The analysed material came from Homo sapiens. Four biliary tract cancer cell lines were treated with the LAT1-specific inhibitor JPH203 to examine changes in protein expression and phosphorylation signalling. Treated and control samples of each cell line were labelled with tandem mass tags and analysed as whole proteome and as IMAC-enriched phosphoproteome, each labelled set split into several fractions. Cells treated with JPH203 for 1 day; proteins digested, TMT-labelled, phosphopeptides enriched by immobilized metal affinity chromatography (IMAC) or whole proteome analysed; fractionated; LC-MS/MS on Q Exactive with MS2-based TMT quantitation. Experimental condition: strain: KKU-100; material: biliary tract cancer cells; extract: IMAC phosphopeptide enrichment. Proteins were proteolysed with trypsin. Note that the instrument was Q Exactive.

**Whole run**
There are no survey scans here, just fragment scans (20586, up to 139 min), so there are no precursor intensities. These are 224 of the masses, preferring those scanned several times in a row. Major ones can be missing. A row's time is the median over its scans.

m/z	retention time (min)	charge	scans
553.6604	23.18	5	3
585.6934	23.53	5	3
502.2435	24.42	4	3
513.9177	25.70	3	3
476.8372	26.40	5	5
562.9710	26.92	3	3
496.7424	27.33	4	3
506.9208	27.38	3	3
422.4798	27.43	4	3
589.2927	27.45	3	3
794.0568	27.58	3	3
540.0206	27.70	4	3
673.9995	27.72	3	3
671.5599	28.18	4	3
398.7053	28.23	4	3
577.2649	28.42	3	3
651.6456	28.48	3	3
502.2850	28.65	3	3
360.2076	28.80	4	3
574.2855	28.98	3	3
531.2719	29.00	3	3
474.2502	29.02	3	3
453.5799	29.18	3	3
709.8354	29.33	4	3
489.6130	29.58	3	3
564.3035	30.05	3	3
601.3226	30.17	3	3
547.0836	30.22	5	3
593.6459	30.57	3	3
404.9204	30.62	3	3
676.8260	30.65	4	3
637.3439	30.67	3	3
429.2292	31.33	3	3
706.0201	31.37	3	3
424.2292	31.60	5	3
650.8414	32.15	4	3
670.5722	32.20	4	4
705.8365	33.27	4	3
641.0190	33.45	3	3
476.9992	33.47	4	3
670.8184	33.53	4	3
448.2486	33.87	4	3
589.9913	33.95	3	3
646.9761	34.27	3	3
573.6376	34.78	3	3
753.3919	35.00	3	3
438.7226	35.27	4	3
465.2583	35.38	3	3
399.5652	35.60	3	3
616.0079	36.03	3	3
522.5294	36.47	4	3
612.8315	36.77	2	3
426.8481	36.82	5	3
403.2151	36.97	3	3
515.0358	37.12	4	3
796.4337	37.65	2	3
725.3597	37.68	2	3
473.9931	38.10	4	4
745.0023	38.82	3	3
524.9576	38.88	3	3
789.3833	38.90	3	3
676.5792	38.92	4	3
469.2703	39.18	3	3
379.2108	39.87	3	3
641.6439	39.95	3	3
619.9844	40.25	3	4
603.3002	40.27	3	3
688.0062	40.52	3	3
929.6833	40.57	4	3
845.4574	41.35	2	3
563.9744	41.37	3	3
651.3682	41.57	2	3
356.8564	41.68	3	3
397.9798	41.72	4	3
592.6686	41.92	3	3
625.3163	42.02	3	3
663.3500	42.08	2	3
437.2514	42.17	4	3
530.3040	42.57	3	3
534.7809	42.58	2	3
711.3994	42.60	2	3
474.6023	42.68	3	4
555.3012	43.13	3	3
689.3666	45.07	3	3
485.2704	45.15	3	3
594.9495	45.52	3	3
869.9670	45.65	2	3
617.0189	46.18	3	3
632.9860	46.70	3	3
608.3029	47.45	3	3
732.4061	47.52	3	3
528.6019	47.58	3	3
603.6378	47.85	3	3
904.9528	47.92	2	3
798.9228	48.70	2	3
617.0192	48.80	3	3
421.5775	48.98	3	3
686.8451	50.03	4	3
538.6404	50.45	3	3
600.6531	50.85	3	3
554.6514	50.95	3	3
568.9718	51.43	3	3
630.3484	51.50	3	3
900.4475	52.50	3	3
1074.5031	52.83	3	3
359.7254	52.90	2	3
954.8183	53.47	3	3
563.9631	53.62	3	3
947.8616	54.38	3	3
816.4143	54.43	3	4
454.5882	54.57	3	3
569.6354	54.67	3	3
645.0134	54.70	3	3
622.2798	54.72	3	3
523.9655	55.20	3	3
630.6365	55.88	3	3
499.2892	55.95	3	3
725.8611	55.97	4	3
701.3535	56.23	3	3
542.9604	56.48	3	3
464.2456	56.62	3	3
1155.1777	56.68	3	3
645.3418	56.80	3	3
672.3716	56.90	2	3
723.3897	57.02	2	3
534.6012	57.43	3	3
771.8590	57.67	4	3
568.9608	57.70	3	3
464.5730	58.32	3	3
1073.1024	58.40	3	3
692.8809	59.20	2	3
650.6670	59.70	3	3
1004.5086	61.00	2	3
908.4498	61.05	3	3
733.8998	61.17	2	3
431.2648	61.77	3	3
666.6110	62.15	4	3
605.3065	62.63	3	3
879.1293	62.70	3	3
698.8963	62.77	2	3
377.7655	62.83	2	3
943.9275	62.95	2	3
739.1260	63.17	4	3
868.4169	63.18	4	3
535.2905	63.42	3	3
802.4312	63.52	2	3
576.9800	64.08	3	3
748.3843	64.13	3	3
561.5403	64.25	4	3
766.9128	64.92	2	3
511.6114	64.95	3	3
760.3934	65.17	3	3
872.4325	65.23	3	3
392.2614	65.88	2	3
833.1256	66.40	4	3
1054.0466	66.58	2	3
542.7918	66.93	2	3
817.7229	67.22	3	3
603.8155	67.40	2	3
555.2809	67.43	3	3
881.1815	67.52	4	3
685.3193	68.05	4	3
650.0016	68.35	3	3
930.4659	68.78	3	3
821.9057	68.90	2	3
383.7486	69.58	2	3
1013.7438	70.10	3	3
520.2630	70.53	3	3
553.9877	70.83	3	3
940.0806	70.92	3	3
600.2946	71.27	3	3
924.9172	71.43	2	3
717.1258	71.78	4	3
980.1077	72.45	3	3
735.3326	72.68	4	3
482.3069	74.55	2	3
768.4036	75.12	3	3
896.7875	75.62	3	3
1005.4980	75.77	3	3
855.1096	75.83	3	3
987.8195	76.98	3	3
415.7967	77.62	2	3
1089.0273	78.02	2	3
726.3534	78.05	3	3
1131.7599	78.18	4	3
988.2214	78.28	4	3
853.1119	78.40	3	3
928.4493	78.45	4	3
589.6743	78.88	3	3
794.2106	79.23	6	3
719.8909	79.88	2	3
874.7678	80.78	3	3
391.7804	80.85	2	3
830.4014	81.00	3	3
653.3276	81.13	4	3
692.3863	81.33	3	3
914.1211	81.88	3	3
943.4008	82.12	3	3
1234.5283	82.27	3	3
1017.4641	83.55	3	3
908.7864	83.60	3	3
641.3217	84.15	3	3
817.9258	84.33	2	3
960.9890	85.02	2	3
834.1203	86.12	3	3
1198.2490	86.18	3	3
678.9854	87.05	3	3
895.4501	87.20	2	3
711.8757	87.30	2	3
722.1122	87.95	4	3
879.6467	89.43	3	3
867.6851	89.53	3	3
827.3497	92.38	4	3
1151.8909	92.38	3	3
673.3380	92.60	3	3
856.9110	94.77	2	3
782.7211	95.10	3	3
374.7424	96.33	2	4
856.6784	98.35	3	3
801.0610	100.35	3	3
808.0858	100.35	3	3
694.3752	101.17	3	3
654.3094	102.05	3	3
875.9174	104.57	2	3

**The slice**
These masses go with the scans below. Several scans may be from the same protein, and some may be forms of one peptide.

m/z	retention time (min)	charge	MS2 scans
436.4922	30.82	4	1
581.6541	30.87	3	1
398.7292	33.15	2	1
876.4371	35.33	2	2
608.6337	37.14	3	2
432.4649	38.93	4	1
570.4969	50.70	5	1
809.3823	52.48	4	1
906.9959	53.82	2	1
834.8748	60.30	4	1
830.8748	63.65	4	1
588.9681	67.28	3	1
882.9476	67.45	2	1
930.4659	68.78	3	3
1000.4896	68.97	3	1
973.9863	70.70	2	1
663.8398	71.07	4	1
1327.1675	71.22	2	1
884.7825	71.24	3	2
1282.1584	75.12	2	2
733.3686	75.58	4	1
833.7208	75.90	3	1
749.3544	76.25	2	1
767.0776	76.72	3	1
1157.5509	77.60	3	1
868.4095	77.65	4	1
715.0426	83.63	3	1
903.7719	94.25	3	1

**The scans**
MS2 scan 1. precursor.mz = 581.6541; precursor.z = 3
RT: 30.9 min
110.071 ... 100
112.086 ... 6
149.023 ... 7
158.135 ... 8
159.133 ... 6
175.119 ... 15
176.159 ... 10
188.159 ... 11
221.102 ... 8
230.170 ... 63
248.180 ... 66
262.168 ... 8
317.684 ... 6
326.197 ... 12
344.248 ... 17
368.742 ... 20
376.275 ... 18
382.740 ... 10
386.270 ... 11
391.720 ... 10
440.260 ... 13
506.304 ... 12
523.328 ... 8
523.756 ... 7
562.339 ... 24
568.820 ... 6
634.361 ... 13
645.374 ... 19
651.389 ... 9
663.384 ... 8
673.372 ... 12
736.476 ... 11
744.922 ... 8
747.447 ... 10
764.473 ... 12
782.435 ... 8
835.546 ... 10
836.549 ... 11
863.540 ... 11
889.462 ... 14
Candidate sequences:
- [+229.1629]-RHQLVHT[+79.9663]GEK[+229.1629], probability 90%
Annotated peaks: 110.07 is imm. H, 112.09 is imm. R-NH3, 230.17 is whole tag, 262.17 is b2^2, 317.68 is b3-NH3^2, 326.20 is b3^2, 376.28 is y1, 382.74 is b4^2, 386.27 is b1, 391.72 is y5-H3PO4^2, 506.30 is b2-NH3, 523.33 is b2, 562.34 is y3, 634.36 is b3-NH3, 645.37 is y4-H3PO4, 651.39 is b3, 736.48 is a4, 747.45 is b4-NH3, 764.47 is b4, 782.44 is y5-H3PO4, 835.55 is a5, 836.55 is a5+i, 863.54 is b5

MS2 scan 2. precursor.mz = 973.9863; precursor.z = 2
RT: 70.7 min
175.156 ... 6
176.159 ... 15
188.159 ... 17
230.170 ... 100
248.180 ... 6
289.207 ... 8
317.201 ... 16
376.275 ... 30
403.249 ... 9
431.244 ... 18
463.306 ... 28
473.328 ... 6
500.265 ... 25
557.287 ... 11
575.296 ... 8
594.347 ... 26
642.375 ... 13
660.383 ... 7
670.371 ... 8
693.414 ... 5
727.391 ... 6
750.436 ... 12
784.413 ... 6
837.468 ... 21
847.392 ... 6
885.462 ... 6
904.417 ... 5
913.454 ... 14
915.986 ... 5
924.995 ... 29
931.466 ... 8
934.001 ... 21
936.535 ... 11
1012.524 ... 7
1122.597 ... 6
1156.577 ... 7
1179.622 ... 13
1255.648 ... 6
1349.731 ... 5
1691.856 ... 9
Candidate sequences:
- [+229.1629]-SNS[+79.9663]GLGGEVSGVMSK[+229.1629], probability 99%
Source protein: LIM domain-containing protein 1 (LIMD1, Q9UGP4)
Annotated peaks: 230.17 is whole tag, 289.21 is a1, 317.20 is b1, 376.28 is y1, 403.25 is a2, 431.24 is b2, 463.31 is y2, 500.27 is b3-H3PO4, 557.29 is b4-H3PO4, 594.35 is y3, 670.37 is b5-H3PO4, 693.41 is y4, 727.39 is b6-H3PO4, 750.44 is y5, 784.41 is b7-H3PO4, 837.47 is y6, 913.45 is b8-H3PO4, 925.00 is precursor-H3PO4^2, 936.54 is y7, 1012.52 is b9-H3PO4, 1122.60 is y9, 1156.58 is b11-H3PO4, 1179.62 is y10, 1255.65 is b12-H3PO4, 1349.73 is y12

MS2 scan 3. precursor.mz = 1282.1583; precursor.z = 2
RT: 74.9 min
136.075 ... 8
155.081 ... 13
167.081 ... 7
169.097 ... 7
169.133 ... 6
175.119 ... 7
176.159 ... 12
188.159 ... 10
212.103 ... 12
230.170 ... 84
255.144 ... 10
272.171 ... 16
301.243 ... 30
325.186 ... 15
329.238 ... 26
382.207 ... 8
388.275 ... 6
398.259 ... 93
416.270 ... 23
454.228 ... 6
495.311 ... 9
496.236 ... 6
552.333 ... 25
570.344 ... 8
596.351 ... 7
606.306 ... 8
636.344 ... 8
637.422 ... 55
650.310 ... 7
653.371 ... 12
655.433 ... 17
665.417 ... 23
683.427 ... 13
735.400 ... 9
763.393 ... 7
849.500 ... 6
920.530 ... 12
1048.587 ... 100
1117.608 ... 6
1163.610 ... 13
Candidate sequences:
- [+229.1629]-VS[+79.9663]PGLPSPNLENGAPAVGPVQPR as its M+1 isotope, probability 55%
- [+229.1629]-VSPGLPS[+79.9663]PNLEN[+0.9840]GAPAVGPVQPR, probability 45%
Source protein: LIM domain-containing protein 1 (LIMD1, Q9UGP4)
Annotated peaks for the leading candidate: 155.08 is internal PG, 169.10 is internal AP, 175.12 is y1, 212.10 is internal PN, 230.17 is whole tag, 255.14 is y2-NH3, 272.17 is y2, 301.24 is a1, 325.19 is internal PNL, 329.24 is b1, 382.21 is internal GPVQ, 398.26 is b2-H3PO4, 454.23 is internal PNLE, 495.31 is b3-H3PO4, 496.24 is b2, 552.33 is b4-H3PO4, 596.35 is y5, 636.34 is y6-NH3, 650.31 is b4, 653.37 is y6, 665.42 is b5-H3PO4, 735.40 is a5, 763.39 is b5, 849.50 is b7-H3PO4, 920.53 is y9, 1048.59 is y11

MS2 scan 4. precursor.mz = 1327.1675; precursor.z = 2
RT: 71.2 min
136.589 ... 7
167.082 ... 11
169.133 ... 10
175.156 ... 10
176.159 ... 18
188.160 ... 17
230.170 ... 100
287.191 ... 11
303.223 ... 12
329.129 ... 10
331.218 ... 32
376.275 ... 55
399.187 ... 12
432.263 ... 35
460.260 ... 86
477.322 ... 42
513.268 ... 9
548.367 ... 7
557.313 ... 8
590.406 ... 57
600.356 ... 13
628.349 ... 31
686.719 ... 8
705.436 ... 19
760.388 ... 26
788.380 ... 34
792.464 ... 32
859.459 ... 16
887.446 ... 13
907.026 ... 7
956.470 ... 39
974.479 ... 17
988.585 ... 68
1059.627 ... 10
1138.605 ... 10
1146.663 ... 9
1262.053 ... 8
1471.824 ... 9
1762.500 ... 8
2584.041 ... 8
Candidate sequences:
- [+229.1629]-TEPAC[+57.0215]VS[+79.9663]PIQNSAPVSDLTK[+229.1629] as its M+1 isotope, probability 55%
- [+229.1629]-TEPAC[+57.0215]VSPIQNS[+79.9663]APVSDLTK[+229.1629] as its M+1 isotope, probability 30%
- [+229.1629]-TEPAC[+57.0215]VS[+79.9663]PIQN[+0.9840]SAPVSDLTK[+229.1629], probability 15%
Source protein: Zinc finger protein basonuclin-2 (BNC2, Q6ZN30)
Annotated peaks for the leading candidate: 230.17 is whole tag, 303.22 is a1, 329.13 is internal PAC[+57.0215], 331.22 is b1, 376.28 is y1, 399.19 is internal PVSD, 432.26 is a2, 460.26 is b2, 477.32 is y2, 557.31 is b3, 590.41 is y3, 600.36 is a4, 628.35 is b4, 705.44 is y4, 760.39 is a5, 788.38 is b5, 792.46 is y5, 887.45 is b6, 956.47 is b7-H3PO4, 988.59 is y7, 1059.63 is y8, 1146.66 is y9

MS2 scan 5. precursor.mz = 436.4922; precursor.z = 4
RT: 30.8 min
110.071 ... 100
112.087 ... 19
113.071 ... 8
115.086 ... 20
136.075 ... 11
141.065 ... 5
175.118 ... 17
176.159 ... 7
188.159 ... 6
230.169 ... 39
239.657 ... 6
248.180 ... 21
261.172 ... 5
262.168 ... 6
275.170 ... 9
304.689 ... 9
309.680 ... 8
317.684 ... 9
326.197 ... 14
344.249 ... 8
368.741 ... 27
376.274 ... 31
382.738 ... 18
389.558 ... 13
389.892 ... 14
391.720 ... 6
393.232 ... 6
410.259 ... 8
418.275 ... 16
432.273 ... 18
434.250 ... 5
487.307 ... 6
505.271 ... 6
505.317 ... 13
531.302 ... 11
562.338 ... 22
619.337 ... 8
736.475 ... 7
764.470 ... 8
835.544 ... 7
The same neutral mass as scan 1, in a different charge state and at about the same time. The peaks in common include scan 1's b2^2, b3^2, b4, b4^2, y1 and y3.
Candidate sequences:
- [+229.1629]-RHQLVHT[+79.9663]GEK[+229.1629], probability 90%
Annotated peaks: 110.07 is imm. H, 112.09 is imm. R-NH3, 230.17 is whole tag, 262.17 is b2^2, 317.68 is b3-NH3^2, 326.20 is b3^2, 376.27 is y1, 382.74 is b4^2, 391.72 is y5-H3PO4^2, 432.27 is b5^2, 487.31 is y2-H2O, 505.32 is y2, 562.34 is y3, 736.48 is a4, 764.47 is b4

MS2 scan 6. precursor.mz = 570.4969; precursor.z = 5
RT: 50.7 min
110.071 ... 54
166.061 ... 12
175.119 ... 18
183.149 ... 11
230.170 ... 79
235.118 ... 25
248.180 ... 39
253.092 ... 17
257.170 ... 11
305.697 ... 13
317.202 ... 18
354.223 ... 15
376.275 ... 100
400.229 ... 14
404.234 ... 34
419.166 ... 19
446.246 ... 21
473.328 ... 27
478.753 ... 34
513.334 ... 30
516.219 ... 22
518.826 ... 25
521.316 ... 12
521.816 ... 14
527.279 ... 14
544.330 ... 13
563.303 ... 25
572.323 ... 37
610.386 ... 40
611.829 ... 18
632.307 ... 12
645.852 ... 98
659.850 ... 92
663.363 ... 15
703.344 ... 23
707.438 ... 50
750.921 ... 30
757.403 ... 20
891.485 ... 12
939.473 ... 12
Candidate sequences:
- [+229.1629]-SEEGAPRPPPAPLPPHDS[+79.9663]PPHK[+229.1629], probability 99%
Source protein: Myb-related transcription factor, partner of profilin (MYPOP, Q86VE0)
Annotated peaks: 110.07 is imm. H, 230.17 is whole tag, 235.12 is internal PH, 253.09 is internal HD, 257.17 is y2^2, 305.70 is y3^2, 317.20 is b1, 354.22 is y4^2, 376.28 is y1, 446.25 is b2, 478.75 is b7^2, 513.33 is y2, 527.28 is b8^2, 563.30 is y8-H3PO4^2, 610.39 is y3, 611.83 is y9-H3PO4^2, 632.31 is b4, 659.85 is b11^2, 703.34 is b5, 707.44 is y4, 891.49 is y6-H3PO4, 939.47 is b7-NH3

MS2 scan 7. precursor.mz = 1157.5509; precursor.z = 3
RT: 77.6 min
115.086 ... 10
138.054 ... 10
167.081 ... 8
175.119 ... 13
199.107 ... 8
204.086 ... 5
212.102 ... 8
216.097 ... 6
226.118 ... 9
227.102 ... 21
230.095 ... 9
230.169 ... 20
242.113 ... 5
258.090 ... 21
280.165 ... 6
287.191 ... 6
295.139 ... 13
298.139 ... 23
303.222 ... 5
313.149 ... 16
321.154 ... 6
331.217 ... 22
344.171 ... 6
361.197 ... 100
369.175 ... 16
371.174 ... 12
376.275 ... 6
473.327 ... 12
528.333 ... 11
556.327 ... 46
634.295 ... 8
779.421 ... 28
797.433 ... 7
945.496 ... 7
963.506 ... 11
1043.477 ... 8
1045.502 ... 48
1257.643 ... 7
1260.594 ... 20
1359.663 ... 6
Candidate sequences:
- [+229.1629]-TPQPGSPS[+79.9663]PNTPC[+57.0215]LPEAAVSQPGSAVASDWR, probability 70%
- [+229.1629]-TPQPGS[+79.9663]PSPNTPC[+57.0215]LPEAAVSQPGSAVASDWR, probability 15%
- [+229.1629]-TPQPGSPSPNT[+79.9663]PC[+57.0215]LPEAAVSQPGSAVASDWR, probability 5%
Too few site-determining ions to place the modification firmly.
Source protein: Telomere length regulation protein TEL2 homolog (TELO2, Q9Y4R8)
Annotated peaks for the leading candidate: 175.12 is y1, 199.11 is internal TP, 212.10 is internal PN, 216.10 is internal NT, 226.12 is internal PQ, 227.10 is internal PE, 230.10 is internal PC[+57.0215]-CO, 230.17 is whole tag, 242.11 is internal PGS, 258.09 is internal PC[+57.0215], 295.14 is internal PNT-H2O, 298.14 is internal PEA, 303.22 is a1, 313.15 is internal PNT, 331.22 is b1, 344.17 is y2-NH3, 361.20 is y2, 369.18 is internal PEAA, 371.17 is internal PC[+57.0215]L, 528.33 is a3, 556.33 is b3, 634.30 is y5, 779.42 is b6-H2O, 797.43 is b6, 963.51 is b8-H3PO4, 1043.48 is b8-H2O, 1045.50 is y10, 1260.59 is y12, 1359.66 is y13

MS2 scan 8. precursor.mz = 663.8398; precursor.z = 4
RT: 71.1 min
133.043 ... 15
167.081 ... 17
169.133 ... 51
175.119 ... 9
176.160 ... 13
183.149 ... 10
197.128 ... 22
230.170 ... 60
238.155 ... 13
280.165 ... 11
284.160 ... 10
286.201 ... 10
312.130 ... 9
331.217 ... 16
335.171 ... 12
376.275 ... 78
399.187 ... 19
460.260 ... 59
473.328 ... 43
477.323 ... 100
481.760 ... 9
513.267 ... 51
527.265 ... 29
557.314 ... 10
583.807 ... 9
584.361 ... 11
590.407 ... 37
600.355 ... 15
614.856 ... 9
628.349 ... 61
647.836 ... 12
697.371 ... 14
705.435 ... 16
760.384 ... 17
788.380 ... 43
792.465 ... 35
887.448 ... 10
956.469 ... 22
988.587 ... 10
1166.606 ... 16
Candidate sequences:
- [+229.1629]-TEPAC[+57.0215]VS[+79.9663]PIQNSAPVSDLTK[+229.1629], probability 99%
Source protein: Zinc finger protein basonuclin-2 (BNC2, Q6ZN30)
Annotated peaks: 133.04 is imm. C(cam), 169.13 is internal PV-CO, 197.13 is internal PV, 230.17 is whole tag, 284.16 is internal PVS, 331.22 is b1, 376.28 is y1, 399.19 is internal PVSD, 460.26 is b2, 477.32 is y2, 557.31 is b3, 590.41 is y3, 600.36 is a4, 628.35 is b4, 705.44 is y4, 760.38 is a5, 788.38 is b5, 792.47 is y5, 887.45 is b6, 956.47 is b7-H3PO4, 988.59 is y7, 1166.61 is b9-H3PO4

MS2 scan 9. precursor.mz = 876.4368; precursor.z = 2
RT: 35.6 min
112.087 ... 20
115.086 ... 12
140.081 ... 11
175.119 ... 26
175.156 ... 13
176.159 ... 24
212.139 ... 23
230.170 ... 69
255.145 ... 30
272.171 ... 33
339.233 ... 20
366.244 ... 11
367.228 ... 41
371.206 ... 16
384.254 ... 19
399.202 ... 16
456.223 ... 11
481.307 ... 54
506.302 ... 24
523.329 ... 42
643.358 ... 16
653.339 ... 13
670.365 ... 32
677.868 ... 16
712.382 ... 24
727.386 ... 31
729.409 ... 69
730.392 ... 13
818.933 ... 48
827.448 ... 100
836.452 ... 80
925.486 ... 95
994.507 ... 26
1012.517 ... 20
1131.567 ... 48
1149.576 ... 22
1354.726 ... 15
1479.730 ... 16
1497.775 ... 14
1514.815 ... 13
Candidate sequences:
- [+229.1629]-HRHS[+79.9663]PTGPPGFPR, probability 98%
Source protein: RNA-binding protein 10 (RBM10, P98175)
Annotated peaks: 112.09 is imm. R-NH3, 175.12 is y1, 230.17 is whole tag, 255.15 is y2-NH3, 272.17 is y2, 339.23 is a1, 367.23 is b1, 399.20 is internal PPGF, 506.30 is b2-NH3, 523.33 is b2, 643.36 is b3-NH3, 653.34 is y6-NH3, 670.37 is y6, 727.39 is y7, 729.41 is b4-H3PO4, 827.45 is precursor-H3PO4^2, 925.49 is y9, 994.51 is y10-H3PO4, 1131.57 is y11-H3PO4

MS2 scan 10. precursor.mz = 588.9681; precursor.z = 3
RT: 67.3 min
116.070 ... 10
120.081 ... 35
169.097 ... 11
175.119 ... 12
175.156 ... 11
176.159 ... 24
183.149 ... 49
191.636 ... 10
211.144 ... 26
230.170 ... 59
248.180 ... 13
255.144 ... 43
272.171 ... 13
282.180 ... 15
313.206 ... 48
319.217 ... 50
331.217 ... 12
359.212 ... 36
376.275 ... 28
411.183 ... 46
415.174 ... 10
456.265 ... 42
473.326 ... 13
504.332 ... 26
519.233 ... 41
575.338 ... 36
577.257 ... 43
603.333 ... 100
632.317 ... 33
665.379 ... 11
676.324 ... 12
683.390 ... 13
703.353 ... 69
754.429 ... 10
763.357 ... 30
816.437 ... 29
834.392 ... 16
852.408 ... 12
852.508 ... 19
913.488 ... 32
Candidate sequences:
- [+229.1629]-T[+79.9663]PSVSAPLALSC[+57.0215]PR, probability 95%
Source protein: LIM domain-containing protein 1 (LIMD1, Q9UGP4)
Annotated peaks: 169.10 is internal AP, 175.12 is y1, 183.15 is internal PL-CO, 211.14 is internal PL, 230.17 is whole tag, 255.14 is y2-NH3, 272.17 is y2, 282.18 is internal APL, 411.18 is b1, 415.17 is y3-NH3, 519.23 is y4, 577.26 is b3-H2O, 632.32 is y5, 676.32 is b4-H2O, 683.39 is b5-H3PO4, 703.35 is y6, 754.43 is b6-H3PO4, 763.36 is b5-H2O, 816.44 is y7, 834.39 is b6-H2O, 852.41 is b6, 913.49 is y8

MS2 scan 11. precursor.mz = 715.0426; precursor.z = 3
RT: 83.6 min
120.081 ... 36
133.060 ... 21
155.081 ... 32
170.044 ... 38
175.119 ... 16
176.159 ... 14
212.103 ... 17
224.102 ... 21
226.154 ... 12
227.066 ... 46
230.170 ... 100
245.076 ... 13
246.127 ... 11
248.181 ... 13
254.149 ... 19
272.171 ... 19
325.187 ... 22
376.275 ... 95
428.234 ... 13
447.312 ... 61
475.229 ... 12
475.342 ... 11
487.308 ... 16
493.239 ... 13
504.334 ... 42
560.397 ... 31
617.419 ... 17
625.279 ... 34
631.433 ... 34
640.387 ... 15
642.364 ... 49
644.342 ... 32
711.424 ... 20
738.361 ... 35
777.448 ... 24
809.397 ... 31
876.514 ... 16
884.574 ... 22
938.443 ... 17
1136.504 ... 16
Candidate sequences:
- [+229.1629]-S[+79.9663]EVLAEESIVC[+57.0215]LQK[+229.1629], probability 99%
Source protein: Protein regulator of cytokinesis 1 (PRC1, O43663)
Annotated peaks: 230.17 is whole tag, 376.28 is y1, 428.23 is b2-H3PO4, 487.31 is y2-NH3, 504.33 is y2, 617.42 is y3, 625.28 is b3, 640.39 is b4-H3PO4, 711.42 is b5-H3PO4, 738.36 is b4, 777.45 is y4, 809.40 is b5, 876.51 is y5, 938.44 is b6, 1136.50 is b8-H2O

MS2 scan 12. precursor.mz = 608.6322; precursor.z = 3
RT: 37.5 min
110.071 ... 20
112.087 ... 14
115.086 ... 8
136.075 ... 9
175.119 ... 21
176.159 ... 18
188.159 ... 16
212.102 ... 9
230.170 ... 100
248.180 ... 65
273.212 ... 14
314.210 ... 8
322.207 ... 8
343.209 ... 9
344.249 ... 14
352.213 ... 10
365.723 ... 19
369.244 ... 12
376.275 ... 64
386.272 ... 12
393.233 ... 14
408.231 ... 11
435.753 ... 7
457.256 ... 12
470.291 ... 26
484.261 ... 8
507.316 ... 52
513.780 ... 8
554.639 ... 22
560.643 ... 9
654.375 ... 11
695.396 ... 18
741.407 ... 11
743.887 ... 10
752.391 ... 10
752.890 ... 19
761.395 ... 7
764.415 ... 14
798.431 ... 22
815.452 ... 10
Candidate sequences:
- [+229.1629]-RTPSSGM[+15.9949]S[+79.9663]STMK[+229.1629], probability 85%
- [+229.1629]-RTPSSGM[+15.9949]SST[+79.9663]MK[+229.1629], probability 5%
Too few site-determining ions to place the modification firmly.
Source protein: E3 ubiquitin-protein ligase UBR4 (UBR4, Q5T4S7)
Annotated peaks for the leading candidate: 112.09 is imm. R-NH3, 230.17 is whole tag, 376.28 is y1, 386.27 is b1, 408.23 is b6^2, 470.29 is b2-NH3, 507.32 is y2, 654.38 is b4-NH3, 695.40 is y4, 741.41 is b5-NH3, 764.42 is y5-H3PO4, 798.43 is b6-NH3, 815.45 is b6

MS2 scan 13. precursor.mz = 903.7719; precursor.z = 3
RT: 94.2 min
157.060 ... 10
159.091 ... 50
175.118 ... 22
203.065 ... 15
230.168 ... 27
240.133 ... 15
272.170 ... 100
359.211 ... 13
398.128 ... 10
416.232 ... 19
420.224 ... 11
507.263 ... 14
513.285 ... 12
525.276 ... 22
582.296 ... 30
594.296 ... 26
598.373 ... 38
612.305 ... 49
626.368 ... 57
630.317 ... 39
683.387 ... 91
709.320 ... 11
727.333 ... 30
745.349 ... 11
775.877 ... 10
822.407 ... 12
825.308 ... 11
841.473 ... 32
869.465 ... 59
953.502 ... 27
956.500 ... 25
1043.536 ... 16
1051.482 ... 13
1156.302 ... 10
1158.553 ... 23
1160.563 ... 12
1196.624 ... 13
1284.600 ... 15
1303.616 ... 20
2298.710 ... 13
Candidate sequences:
- [+229.1629]-EGPLGWSSDGSLGSVLLDSPSS[+79.9663]PR, probability 80%
- [+229.1629]-EGPLGWSSDGSLGSVLLDSPS[+79.9663]SPR, probability 15%
Too few site-determining ions to place the modification firmly.
Source protein: LIM domain-containing protein 1 (LIMD1, Q9UGP4)
Annotated peaks for the leading candidate: 159.09 is imm. W, 175.12 is y1, 203.07 is internal SD, 230.17 is whole tag, 272.17 is y2, 359.21 is b1, 416.23 is b2, 513.29 is b3, 525.28 is y5-H3PO4, 598.37 is a4, 612.31 is y6-H3PO4, 626.37 is b4, 683.39 is b5, 727.33 is y7-H3PO4, 825.31 is y7, 841.47 is a6, 869.47 is b6, 953.50 is y9-H3PO4, 956.50 is b7, 1043.54 is b8, 1051.48 is y9, 1158.55 is b9, 1196.62 is y12-H3PO4, 1284.60 is b11-H2O

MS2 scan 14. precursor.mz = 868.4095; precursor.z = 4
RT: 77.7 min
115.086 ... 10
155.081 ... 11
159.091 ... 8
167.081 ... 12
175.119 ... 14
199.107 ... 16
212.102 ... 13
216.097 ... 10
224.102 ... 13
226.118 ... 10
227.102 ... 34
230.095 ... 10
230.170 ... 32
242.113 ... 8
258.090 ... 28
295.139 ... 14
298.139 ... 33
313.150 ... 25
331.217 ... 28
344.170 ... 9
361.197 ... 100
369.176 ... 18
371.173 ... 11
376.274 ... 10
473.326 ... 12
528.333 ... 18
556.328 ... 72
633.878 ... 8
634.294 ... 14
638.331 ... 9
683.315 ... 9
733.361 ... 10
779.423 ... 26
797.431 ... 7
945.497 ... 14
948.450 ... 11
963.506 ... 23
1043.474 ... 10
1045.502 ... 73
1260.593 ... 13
Candidate sequences:
- [+229.1629]-TPQPGSPS[+79.9663]PNTPC[+57.0215]LPEAAVSQPGSAVASDWR, probability 65%
- [+229.1629]-TPQPGS[+79.9663]PSPNTPC[+57.0215]LPEAAVSQPGSAVASDWR, probability 20%
Too few site-determining ions to place the modification firmly.
Source protein: Telomere length regulation protein TEL2 homolog (TELO2, Q9Y4R8)
Annotated peaks for the leading candidate: 155.08 is internal PG, 159.09 is imm. W, 175.12 is y1, 199.11 is internal TP, 212.10 is internal PN, 216.10 is internal NT, 224.10 is internal PGS-H2O, 226.12 is internal PQ, 227.10 is internal PE, 230.10 is internal PC[+57.0215]-CO, 230.17 is whole tag, 242.11 is internal PGS, 258.09 is internal PC[+57.0215], 295.14 is internal PNT-H2O, 298.14 is internal PEA, 313.15 is internal PNT, 331.22 is b1, 344.17 is y2-NH3, 361.20 is y2, 369.18 is internal PEAA, 371.17 is internal PC[+57.0215]L, 528.33 is a3, 556.33 is b3, 634.29 is y5, 683.32 is internal PNTPC[+57.0215]L, 733.36 is y6, 779.42 is b6-H2O, 797.43 is b6, 948.45 is y9, 963.51 is b8-H3PO4, 1043.47 is b8-H2O, 1045.50 is y10, 1260.59 is y12

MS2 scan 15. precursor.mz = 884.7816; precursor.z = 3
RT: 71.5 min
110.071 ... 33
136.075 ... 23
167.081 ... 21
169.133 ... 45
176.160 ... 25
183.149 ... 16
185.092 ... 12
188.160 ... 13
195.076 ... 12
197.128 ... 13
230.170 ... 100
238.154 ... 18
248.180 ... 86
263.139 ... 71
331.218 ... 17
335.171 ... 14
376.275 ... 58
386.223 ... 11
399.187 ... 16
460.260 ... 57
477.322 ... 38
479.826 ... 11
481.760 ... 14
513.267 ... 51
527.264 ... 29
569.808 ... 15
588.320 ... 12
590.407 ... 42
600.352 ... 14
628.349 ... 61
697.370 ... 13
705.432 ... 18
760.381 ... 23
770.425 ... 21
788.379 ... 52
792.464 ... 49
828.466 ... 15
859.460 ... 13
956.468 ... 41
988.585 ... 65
The same neutral mass as scan 8, at another charge and at about the same time. Recurring here: that scan's b4, b5, y1, y2, y3, y4, y5 and y7.
Candidate sequences:
- [+229.1629]-TEPAC[+57.0215]VS[+79.9663]PIQNSAPVSDLTK[+229.1629], probability 99%
Source protein: Zinc finger protein basonuclin-2 (BNC2, Q6ZN30)
Annotated peaks: 230.17 is whole tag, 331.22 is b1, 376.28 is y1, 399.19 is internal PVSD, 460.26 is b2, 477.32 is y2, 590.41 is y3, 600.35 is a4, 628.35 is b4, 705.43 is y4, 760.38 is a5, 788.38 is b5, 792.46 is y5, 956.47 is b7-H3PO4, 988.59 is y7

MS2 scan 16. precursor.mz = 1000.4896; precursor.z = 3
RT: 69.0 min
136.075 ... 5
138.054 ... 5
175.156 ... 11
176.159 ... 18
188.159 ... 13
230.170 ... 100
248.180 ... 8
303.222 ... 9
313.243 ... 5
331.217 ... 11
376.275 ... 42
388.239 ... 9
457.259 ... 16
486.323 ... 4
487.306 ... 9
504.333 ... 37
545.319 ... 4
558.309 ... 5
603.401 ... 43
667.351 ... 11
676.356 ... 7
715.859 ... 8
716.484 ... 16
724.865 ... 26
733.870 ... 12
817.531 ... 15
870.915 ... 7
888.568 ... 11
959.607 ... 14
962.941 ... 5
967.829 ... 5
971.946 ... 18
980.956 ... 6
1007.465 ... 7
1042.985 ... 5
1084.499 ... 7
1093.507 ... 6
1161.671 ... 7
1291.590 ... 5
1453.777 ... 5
Candidate sequences:
- [+229.1629]-TGS[+79.9663]TSSK[+229.1629]EDDYESDAATIVQK[+229.1629], probability 70%
- [+229.1629]-TGST[+79.9663]SSK[+229.1629]EDDYESDAATIVQK[+229.1629], probability 10%
- [+229.1629]-TGSTS[+79.9663]SK[+229.1629]EDDYESDAATIVQK[+229.1629], probability 5%
Too few site-determining ions to place the modification firmly.
Source protein: E3 ubiquitin-protein ligase UBR4 (UBR4, Q5T4S7)
Annotated peaks for the leading candidate: 136.08 is imm. Y, 230.17 is whole tag, 303.22 is a1, 331.22 is b1, 376.28 is y1, 388.24 is b2, 457.26 is b3-H3PO4, 486.32 is y2-H2O, 487.31 is y2-NH3, 504.33 is y2, 545.32 is b7-H3PO4^2, 558.31 is b4-H3PO4, 603.40 is y3, 667.35 is b9-H3PO4^2, 716.48 is y4, 724.87 is b10-H3PO4^2, 817.53 is y5, 870.92 is b12-H3PO4^2, 888.57 is y6, 959.61 is y7, 967.83 is precursor-H3PO4^3, 971.95 is b14-H3PO4^2, 1007.47 is b15-H3PO4^2, 1042.99 is b16-H3PO4^2, 1093.51 is b17-H3PO4^2, 1161.67 is y9, 1453.78 is y11

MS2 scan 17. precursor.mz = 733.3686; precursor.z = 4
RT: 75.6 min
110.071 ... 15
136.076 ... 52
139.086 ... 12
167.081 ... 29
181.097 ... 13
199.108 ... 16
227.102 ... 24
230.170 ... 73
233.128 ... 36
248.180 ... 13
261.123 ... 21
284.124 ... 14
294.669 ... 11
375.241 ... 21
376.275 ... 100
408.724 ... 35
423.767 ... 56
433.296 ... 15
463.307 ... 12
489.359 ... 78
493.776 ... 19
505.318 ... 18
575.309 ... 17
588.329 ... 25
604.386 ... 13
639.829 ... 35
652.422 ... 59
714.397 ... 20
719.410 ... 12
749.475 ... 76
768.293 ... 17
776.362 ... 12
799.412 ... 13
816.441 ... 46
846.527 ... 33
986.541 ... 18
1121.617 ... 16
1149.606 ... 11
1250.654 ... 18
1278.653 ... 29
Candidate sequences:
- [+229.1629]-RSDLDLGYEPEGSAS[+79.9663]PTPPYLK[+229.1629], probability 40%
- [+229.1629]-RSDLDLGYEPEGSASPT[+79.9663]PPYLK[+229.1629], probability 40%
- [+229.1629]-RSDLDLGYEPEGS[+79.9663]ASPTPPYLK[+229.1629], probability 10%
Too few site-determining ions to place the modification firmly.
Source protein: Axin-1 (AXIN1, O15169)
Annotated peaks for the leading candidate: 136.08 is imm. Y, 181.10 is internal PT-H2O, 199.11 is internal PT, 227.10 is internal EP, 230.17 is whole tag, 233.13 is internal PY-CO, 261.12 is internal PY, 284.12 is internal PEG, 294.67 is b3^2, 375.24 is y4^2, 376.28 is y1, 408.72 is b5^2, 423.77 is y5^2, 489.36 is y2, 493.78 is b7^2, 575.31 is b8^2, 588.33 is b3, 639.83 is b9^2, 652.42 is y3, 749.48 is y4, 799.41 is b5-NH3, 816.44 is b5, 846.53 is y5, 986.54 is b7, 1121.62 is a8, 1149.61 is b8, 1250.65 is a9, 1278.65 is b9

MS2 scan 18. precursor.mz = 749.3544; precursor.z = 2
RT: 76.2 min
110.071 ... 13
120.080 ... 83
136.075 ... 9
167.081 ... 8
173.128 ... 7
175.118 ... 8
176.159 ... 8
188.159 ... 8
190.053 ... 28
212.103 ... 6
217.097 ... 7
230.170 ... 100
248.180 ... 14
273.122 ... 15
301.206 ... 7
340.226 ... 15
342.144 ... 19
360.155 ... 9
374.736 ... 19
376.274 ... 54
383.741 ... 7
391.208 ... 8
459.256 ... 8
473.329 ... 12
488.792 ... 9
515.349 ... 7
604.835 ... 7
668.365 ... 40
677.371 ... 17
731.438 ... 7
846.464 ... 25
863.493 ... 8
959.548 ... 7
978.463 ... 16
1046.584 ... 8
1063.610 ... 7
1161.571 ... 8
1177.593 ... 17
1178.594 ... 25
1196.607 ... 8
Candidate sequences:
- [+42.0106]-M[+15.9949]FSLDS[+79.9663]FRK[+229.1629], probability 99%
Source protein: ATP-dependent RNA helicase DHX30 (DHX30, Q7L2E3)
Annotated peaks: 120.08 is imm. F, 190.05 is b1, 230.17 is whole tag, 273.12 is b2-CH4SO, 360.16 is b3-CH4SO, 374.74 is y4-H3PO4^2, 376.27 is y1, 488.79 is y6-H3PO4^2, 515.35 is y2-NH3, 863.49 is y5-H3PO4, 1063.61 is y7-H3PO4, 1161.57 is y7

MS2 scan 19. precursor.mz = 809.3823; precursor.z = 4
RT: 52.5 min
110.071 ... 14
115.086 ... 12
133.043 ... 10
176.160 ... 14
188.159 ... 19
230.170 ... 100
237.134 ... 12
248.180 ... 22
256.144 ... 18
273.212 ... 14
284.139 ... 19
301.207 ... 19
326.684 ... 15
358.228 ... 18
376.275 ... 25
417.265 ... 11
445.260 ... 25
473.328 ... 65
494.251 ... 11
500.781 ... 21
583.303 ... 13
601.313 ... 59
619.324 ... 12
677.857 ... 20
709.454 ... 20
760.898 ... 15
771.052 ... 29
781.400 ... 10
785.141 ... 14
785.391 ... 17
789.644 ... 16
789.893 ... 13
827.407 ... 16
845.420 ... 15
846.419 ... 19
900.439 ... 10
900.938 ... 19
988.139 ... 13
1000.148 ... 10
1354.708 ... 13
Candidate sequences:
- [+229.1629]-AGSSSPEPWARPSC[+57.0215]T[+79.9663]PQEGGC[+57.0215]PRPK[+229.1629], probability 60%
- [+229.1629]-AGSSSPEPWARPS[+79.9663]C[+57.0215]TPQEGGC[+57.0215]PRPK[+229.1629], probability 15%
- [+229.1629]-AGSSS[+79.9663]PEPWARPSC[+57.0215]TPQEGGC[+57.0215]PRPK[+229.1629], probability 10%
Too few site-determining ions to place the modification firmly.
Source protein: Myb-related transcription factor, partner of profilin (MYPOP, Q86VE0)
Annotated peaks for the leading candidate: 133.04 is imm. C(cam), 230.17 is whole tag, 256.14 is internal PW-CO, 273.21 is a1, 284.14 is internal PW, 301.21 is b1, 358.23 is b2, 376.28 is y1, 417.27 is a3, 445.26 is b3, 473.33 is y2, 500.78 is y7^2, 601.31 is b5-H2O, 619.32 is b5, 677.86 is y10^2, 709.45 is y4-NH3, 827.41 is b7-H2O, 845.42 is b7, 1354.71 is y10

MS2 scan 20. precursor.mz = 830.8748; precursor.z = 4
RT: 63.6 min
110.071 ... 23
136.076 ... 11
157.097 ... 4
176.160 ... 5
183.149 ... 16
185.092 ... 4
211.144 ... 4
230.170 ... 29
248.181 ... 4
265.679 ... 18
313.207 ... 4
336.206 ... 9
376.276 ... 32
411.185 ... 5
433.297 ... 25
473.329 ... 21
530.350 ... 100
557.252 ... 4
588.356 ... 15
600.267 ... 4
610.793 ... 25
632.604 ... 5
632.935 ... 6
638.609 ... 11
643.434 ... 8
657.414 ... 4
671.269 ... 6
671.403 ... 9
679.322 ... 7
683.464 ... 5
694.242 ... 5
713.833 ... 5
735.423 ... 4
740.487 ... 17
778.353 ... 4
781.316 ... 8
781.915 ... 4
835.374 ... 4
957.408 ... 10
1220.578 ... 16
Candidate sequences:
- [+229.1629]-GRLDSSEMDHS[+79.9663]ENEDYTMSSPLPGK[+229.1629], probability 99%
Source protein: Sister chromatid cohesion protein PDS5 homolog B (PDS5B, Q9NTI5)
Annotated peaks: 110.07 is imm. H, 136.08 is imm. Y, 157.10 is internal SP-CO, 183.15 is internal PL-CO, 185.09 is internal SP, 211.14 is internal PL, 230.17 is whole tag, 265.68 is y3^2, 336.21 is b4^2, 376.28 is y1, 433.30 is y2, 530.35 is y3, 610.79 is b9^2, 643.43 is y4, 671.27 is b15^3, 671.40 is b4, 679.32 is b10^2, 713.83 is b11-H3PO4^2, 740.49 is y5, 778.35 is b12-H3PO4^2, 835.37 is b13-H3PO4^2, 957.41 is b15-H3PO4^2, 1220.58 is b9

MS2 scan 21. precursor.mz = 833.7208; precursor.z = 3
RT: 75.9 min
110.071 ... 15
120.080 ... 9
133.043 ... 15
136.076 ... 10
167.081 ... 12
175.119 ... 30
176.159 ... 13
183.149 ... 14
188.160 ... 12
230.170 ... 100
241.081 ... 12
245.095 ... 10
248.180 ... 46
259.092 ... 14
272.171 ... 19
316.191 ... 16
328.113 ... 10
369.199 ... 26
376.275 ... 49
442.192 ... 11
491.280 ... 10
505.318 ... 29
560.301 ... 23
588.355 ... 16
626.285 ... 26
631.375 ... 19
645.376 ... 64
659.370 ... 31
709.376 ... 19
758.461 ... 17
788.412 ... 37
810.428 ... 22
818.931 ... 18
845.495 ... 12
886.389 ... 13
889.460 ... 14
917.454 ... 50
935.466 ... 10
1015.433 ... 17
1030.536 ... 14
Candidate sequences:
- [+229.1629]-GFGS[+79.9663]VEELC[+57.0215]TNSSLGM[+15.9949]EK[+229.1629], probability 99%
Source protein: DNA excision repair protein ERCC-6-like (ERCC6L, Q2NKX8)
Annotated peaks: 120.08 is imm. F, 133.04 is imm. C(cam), 230.17 is whole tag, 376.28 is y1, 491.28 is b3, 505.32 is y2, 560.30 is b4-H3PO4, 588.36 is y3-CH4SO, 645.38 is y4-CH4SO, 659.37 is b5-H3PO4, 709.38 is y4, 758.46 is y5-CH4SO, 788.41 is b6-H3PO4, 845.50 is y6-CH4SO, 886.39 is b6, 917.45 is b7-H3PO4, 1015.43 is b7, 1030.54 is b8-H3PO4

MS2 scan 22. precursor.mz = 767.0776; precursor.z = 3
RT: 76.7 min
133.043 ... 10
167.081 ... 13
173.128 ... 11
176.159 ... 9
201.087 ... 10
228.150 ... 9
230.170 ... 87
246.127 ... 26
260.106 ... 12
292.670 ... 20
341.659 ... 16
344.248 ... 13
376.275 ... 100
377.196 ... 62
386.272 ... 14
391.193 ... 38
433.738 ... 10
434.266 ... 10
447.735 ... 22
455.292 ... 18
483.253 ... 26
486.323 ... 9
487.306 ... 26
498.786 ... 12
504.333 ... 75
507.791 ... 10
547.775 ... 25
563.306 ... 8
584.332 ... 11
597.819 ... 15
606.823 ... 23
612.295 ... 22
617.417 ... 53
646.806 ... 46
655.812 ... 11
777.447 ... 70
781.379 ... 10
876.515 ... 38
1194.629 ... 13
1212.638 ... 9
Relative to scan 11, the neutral mass is about 156.10 Da heavier. Recurring here: that scan's y1, y2, y3, y4 and y5. Shifted by that mass: that scan's b3 to 781.38 (b4 here).
Candidate sequences:
- [+229.1629]-RS[+79.9663]EVLAEESIVC[+57.0215]LQK[+229.1629], probability 99%
Source protein: Protein regulator of cytokinesis 1 (PRC1, O43663)
Annotated peaks: 133.04 is imm. C(cam), 201.09 is internal AE, 228.15 is b2-H3PO4^2, 230.17 is whole tag, 260.11 is internal VC[+57.0215], 292.67 is b3-H3PO4^2, 341.66 is b3^2, 376.28 is y1, 386.27 is b1, 391.19 is b4^2, 434.27 is b6-H3PO4^2, 447.74 is b5^2, 455.29 is b2-H3PO4, 483.25 is b6^2, 486.32 is y2-H2O, 487.31 is y2-NH3, 498.79 is b7-H3PO4^2, 504.33 is y2, 547.78 is b7^2, 563.31 is b8-H3PO4^2, 584.33 is b3-H3PO4, 606.82 is b9-H3PO4^2, 612.30 is b8^2, 617.42 is y3, 646.81 is b9-H2O^2, 655.81 is b9^2, 777.45 is y4, 781.38 is b4, 876.52 is y5, 1212.64 is b9-H3PO4

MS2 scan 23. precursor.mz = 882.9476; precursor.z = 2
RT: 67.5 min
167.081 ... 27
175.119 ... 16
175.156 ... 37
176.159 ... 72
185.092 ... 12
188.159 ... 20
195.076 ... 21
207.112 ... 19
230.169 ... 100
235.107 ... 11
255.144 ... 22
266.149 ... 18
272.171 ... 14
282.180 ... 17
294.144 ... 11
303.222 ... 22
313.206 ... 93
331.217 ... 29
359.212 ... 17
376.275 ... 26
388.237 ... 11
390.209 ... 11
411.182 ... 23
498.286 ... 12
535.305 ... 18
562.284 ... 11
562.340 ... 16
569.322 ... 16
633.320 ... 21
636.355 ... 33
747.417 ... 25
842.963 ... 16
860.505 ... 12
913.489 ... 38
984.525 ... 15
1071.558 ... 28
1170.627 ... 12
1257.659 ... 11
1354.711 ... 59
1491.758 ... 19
Same neutral mass as scan 10, at another charge and at about the same time. Shared peaks include that scan's b1, y1, y2 and y8.
Candidate sequences:
- [+229.1629]-T[+79.9663]PSVSAPLALSC[+57.0215]PR, probability 99%
Source protein: LIM domain-containing protein 1 (LIMD1, Q9UGP4)
Annotated peaks: 175.12 is y1, 230.17 is whole tag, 255.14 is y2-NH3, 272.17 is y2, 282.18 is internal APL, 411.18 is b1, 913.49 is y8, 984.53 is y9, 1071.56 is y10, 1170.63 is y11, 1257.66 is y12, 1354.71 is y13

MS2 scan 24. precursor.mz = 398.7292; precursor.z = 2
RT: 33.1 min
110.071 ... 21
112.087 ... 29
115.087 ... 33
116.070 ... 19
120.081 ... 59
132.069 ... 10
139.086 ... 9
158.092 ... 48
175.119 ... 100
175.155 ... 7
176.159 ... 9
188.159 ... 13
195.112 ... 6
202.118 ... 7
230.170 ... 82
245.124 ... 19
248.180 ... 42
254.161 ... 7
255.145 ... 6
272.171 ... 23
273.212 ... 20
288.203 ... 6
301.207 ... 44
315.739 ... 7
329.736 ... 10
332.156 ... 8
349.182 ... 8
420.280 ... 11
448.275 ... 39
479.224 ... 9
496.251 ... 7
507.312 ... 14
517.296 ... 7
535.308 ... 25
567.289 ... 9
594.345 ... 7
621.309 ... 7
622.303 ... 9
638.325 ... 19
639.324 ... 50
Candidate sequences: no confident match

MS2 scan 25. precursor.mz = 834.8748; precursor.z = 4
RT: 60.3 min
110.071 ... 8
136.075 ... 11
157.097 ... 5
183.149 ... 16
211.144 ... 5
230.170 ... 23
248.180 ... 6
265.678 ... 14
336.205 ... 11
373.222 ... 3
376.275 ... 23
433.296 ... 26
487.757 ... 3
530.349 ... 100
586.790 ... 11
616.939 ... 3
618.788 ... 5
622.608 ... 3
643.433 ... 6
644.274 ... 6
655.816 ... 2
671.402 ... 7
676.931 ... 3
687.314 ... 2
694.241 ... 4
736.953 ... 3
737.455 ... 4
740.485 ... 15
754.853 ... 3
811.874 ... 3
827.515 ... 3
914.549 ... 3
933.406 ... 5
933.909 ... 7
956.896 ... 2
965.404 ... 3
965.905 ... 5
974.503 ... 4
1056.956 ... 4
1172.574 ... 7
Compared with scan 20, this peptide measures about 16.00 Da heavier. The peaks in common include scan 20's b4, b4^2, y1, y2, y3, y3^2, y4 and y5. Moved by the same mass, divided by the ion's charge: that scan's b9^2 to 618.79, b10^2 to 687.31.
Candidate sequences:
- [+229.1629]-GRLDSSEM[+15.9949]DHS[+79.9663]ENEDYTMSSPLPGK[+229.1629], probability 90%
- [+229.1629]-GRLDSSEM[+15.9949]DHSENEDYT[+79.9663]MSSPLPGK[+229.1629], probability 5%
Too few site-determining ions to place the modification firmly.
Source protein: Sister chromatid cohesion protein PDS5 homolog B (PDS5B, Q9NTI5)
Annotated peaks for the leading candidate: 110.07 is imm. H, 136.08 is imm. Y, 183.15 is internal PL-CO, 211.14 is internal PL, 230.17 is whole tag, 265.68 is y3^2, 336.21 is b4^2, 376.28 is y1, 433.30 is y2, 487.76 is b7^2, 530.35 is y3, 618.79 is b9^2, 643.43 is y4, 671.40 is b4, 687.31 is b10^2, 740.49 is y5, 827.52 is y6, 914.55 is y7, 965.40 is y23^3, 974.50 is b7, 1172.57 is b9-CH4SO

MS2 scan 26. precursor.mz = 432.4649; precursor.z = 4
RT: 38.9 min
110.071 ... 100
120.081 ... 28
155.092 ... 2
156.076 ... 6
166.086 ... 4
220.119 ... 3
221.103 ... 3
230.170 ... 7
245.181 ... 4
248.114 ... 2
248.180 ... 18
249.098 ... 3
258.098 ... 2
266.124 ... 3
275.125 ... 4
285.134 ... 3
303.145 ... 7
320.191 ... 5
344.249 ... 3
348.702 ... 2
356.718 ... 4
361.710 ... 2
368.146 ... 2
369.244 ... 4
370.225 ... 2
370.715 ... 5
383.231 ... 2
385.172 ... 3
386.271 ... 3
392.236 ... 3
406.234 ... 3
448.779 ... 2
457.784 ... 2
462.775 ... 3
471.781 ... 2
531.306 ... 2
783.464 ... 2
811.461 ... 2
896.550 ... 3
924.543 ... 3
Candidate sequences:
- [+229.1629]-RPSS[+79.9663]TALHQHHF, probability 50%
- [+229.1629]-RPS[+79.9663]STALHQHHF, probability 40%
Too few site-determining ions to place the modification firmly.
Source protein: LIM domain-containing protein 1 (LIMD1, Q9UGP4)
Annotated peaks for the leading candidate: 110.07 is imm. H, 120.08 is imm. F, 166.09 is y1, 230.17 is whole tag, 266.12 is internal HQ, 275.13 is internal HH, 285.13 is y2-H2O, 303.15 is y2, 320.19 is b4-H3PO4^2, 370.72 is b5-H3PO4^2, 386.27 is b1, 406.23 is b6-H3PO4^2, 462.78 is b7-H3PO4^2, 531.31 is b8-H3PO4^2, 811.46 is b6-H3PO4, 924.54 is b7-H3PO4

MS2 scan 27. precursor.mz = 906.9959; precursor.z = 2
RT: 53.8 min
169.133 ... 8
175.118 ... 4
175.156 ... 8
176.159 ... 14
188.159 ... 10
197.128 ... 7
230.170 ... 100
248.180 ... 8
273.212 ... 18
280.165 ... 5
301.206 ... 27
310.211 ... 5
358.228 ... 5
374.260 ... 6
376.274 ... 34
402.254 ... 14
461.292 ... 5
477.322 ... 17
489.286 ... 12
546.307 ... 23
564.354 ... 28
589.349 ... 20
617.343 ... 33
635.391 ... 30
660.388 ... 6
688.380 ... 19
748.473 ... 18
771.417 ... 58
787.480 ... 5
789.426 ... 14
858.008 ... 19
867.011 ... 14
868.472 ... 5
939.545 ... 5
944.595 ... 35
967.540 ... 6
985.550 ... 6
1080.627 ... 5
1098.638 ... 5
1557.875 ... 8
Candidate sequences:
- [+229.1629]-ATSGAAT[+79.9663]PVIASTK[+229.1629], probability 99%
Source protein: Zinc finger protein basonuclin-2 (BNC2, Q6ZN30)
Annotated peaks: 169.13 is internal PV-CO, 197.13 is internal PV, 230.17 is whole tag, 273.21 is a1, 301.21 is b1, 310.21 is internal PVI, 374.26 is a2, 376.27 is y1, 402.25 is b2, 461.29 is a3, 477.32 is y2, 489.29 is b3, 546.31 is b4, 564.35 is y3, 589.35 is a5, 617.34 is b5, 635.39 is y4, 660.39 is a6, 688.38 is b6, 748.47 is y5, 771.42 is b7-H3PO4, 858.01 is precursor-H3PO4^2, 868.47 is b8-H3PO4, 944.60 is y7, 967.54 is b9-H3PO4, 1080.63 is b10-H3PO4

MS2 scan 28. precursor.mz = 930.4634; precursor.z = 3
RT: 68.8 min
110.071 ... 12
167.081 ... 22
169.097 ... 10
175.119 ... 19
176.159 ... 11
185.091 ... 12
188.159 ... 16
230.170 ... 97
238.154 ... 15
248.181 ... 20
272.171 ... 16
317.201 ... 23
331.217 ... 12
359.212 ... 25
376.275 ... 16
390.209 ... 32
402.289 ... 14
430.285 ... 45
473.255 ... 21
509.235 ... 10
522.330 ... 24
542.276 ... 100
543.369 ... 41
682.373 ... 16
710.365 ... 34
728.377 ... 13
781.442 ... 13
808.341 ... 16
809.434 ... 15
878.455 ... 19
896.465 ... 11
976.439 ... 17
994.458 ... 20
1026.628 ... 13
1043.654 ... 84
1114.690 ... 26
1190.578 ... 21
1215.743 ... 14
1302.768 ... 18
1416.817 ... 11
Candidate sequences:
- [+229.1629]-ENS[+79.9663]PAVSPTT[+79.9663]NSTAPFGLK[+229.1629]PR, probability 45%
- [+229.1629]-ENS[+79.9663]PAVSPT[+79.9663]TNSTAPFGLK[+229.1629]PR, probability 45%
- [+229.1629]-ENS[+79.9663]PAVS[+79.9663]PTTNSTAPFGLK[+229.1629]PR, probability 10%
Too few site-determining ions to place the modification firmly.
Source protein: Leucine-rich repeat and calponin homology domain-containing protein 1 (LRCH1, Q9Y2L9)
Annotated peaks for the leading candidate: 167.08 is internal SP-H2O, 169.10 is internal PA, 175.12 is y1, 185.09 is internal SP, 230.17 is whole tag, 272.17 is y2, 331.22 is a1, 359.21 is b1, 473.26 is b2, 522.33 is y7^2, 542.28 is b3-H3PO4, 710.37 is b5-H3PO4, 808.34 is b5, 809.43 is b6-H3PO4, 896.47 is b7-H3PO4, 976.44 is b7-H2O, 1026.63 is y7-NH3, 1043.65 is y7, 1114.69 is y8, 1215.74 is y9, 1302.77 is y10, 1416.82 is y11

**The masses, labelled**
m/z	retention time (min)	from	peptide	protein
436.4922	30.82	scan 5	[+229.1629]-RHQLVHT[+79.9663]GEK[+229.1629]	-
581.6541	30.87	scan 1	[+229.1629]-RHQLVHT[+79.9663]GEK[+229.1629]	-
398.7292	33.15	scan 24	unlabelled	-
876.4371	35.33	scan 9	[+229.1629]-HRHS[+79.9663]PTGPPGFPR	RBM10
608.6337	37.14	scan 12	[+229.1629]-RTPSSGM[+15.9949]S[+79.9663]STMK[+229.1629] (site uncertain)	UBR4
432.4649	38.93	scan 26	[+229.1629]-RPSS[+79.9663]TALHQHHF (site uncertain)	LIMD1
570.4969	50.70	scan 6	[+229.1629]-SEEGAPRPPPAPLPPHDS[+79.9663]PPHK[+229.1629]	MYPOP
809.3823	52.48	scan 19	[+229.1629]-AGSSSPEPWARPSC[+57.0215]T[+79.9663]PQEGGC[+57.0215]PRPK[+229.1629] (site uncertain)	MYPOP
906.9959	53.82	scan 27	[+229.1629]-ATSGAAT[+79.9663]PVIASTK[+229.1629]	BNC2
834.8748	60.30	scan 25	[+229.1629]-GRLDSSEM[+15.9949]DHS[+79.9663]ENEDYTMSSPLPGK[+229.1629] (site uncertain)	PDS5B
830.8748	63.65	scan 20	[+229.1629]-GRLDSSEMDHS[+79.9663]ENEDYTMSSPLPGK[+229.1629]	PDS5B
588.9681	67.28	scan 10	[+229.1629]-T[+79.9663]PSVSAPLALSC[+57.0215]PR	LIMD1
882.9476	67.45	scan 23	[+229.1629]-T[+79.9663]PSVSAPLALSC[+57.0215]PR	LIMD1
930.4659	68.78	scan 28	[+229.1629]-ENS[+79.9663]PAVSPTT[+79.9663]NSTAPFGLK[+229.1629]PR (site uncertain)	LRCH1
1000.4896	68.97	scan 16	[+229.1629]-TGS[+79.9663]TSSK[+229.1629]EDDYESDAATIVQK[+229.1629] (site uncertain)	UBR4
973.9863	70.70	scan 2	[+229.1629]-SNS[+79.9663]GLGGEVSGVMSK[+229.1629]	LIMD1
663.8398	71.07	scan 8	[+229.1629]-TEPAC[+57.0215]VS[+79.9663]PIQNSAPVSDLTK[+229.1629]	BNC2
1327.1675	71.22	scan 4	[+229.1629]-TEPAC[+57.0215]VS[+79.9663]PIQNSAPVSDLTK[+229.1629] as its M+1 isotope (modification uncertain)	BNC2
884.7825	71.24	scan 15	[+229.1629]-TEPAC[+57.0215]VS[+79.9663]PIQNSAPVSDLTK[+229.1629]	BNC2
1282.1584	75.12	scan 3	[+229.1629]-VS[+79.9663]PGLPSPNLENGAPAVGPVQPR as its M+1 isotope (modification uncertain)	LIMD1
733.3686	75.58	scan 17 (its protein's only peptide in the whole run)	[+229.1629]-RSDLDLGYEPEGSAS[+79.9663]PTPPYLK[+229.1629] (site uncertain)	AXIN1 (rests on one peptide)
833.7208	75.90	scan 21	[+229.1629]-GFGS[+79.9663]VEELC[+57.0215]TNSSLGM[+15.9949]EK[+229.1629]	ERCC6L
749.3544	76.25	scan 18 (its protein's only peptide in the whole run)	[+42.0106]-M[+15.9949]FSLDS[+79.9663]FRK[+229.1629]	DHX30 (rests on one peptide)
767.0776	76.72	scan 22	[+229.1629]-RS[+79.9663]EVLAEESIVC[+57.0215]LQK[+229.1629]	PRC1
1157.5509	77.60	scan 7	[+229.1629]-TPQPGSPS[+79.9663]PNTPC[+57.0215]LPEAAVSQPGSAVASDWR (site uncertain)	TELO2
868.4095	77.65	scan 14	[+229.1629]-TPQPGSPS[+79.9663]PNTPC[+57.0215]LPEAAVSQPGSAVASDWR (site uncertain)	TELO2
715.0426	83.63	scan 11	[+229.1629]-S[+79.9663]EVLAEESIVC[+57.0215]LQK[+229.1629]	PRC1
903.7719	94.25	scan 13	[+229.1629]-EGPLGWSSDGSLGSVLLDSPSS[+79.9663]PR (site uncertain)	LIMD1

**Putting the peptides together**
- Scans 2, 3, 10, 13, 23 and 26: 5 peptides of LIM domain-containing protein 1 (LIMD1, Q9UGP4). These scans cover residues 271-307, 314-328, 403-426 and 665-676 of its 676 residues.
- Scans 4, 8, 15 and 27: 2 peptides of Zinc finger protein basonuclin-2 (BNC2, Q6ZN30). These scans cover residues 397-416 and 513-526 of its 1099 residues.
- Scans 6 and 19: 2 peptides of Myb-related transcription factor, partner of profilin (MYPOP, Q86VE0). These scans cover residues 174-198 and 361-382 of its 399 residues.
- Scans 11 and 22: 2 peptides of Protein regulator of cytokinesis 1 (PRC1, O43663). These scans cover residues 3-17 of its 620 residues.
- Scans 12 and 16: 2 peptides of E3 ubiquitin-protein ligase UBR4 (UBR4, Q5T4S7). These scans cover residues 360-380 and 1730-1741 of its 5183 residues.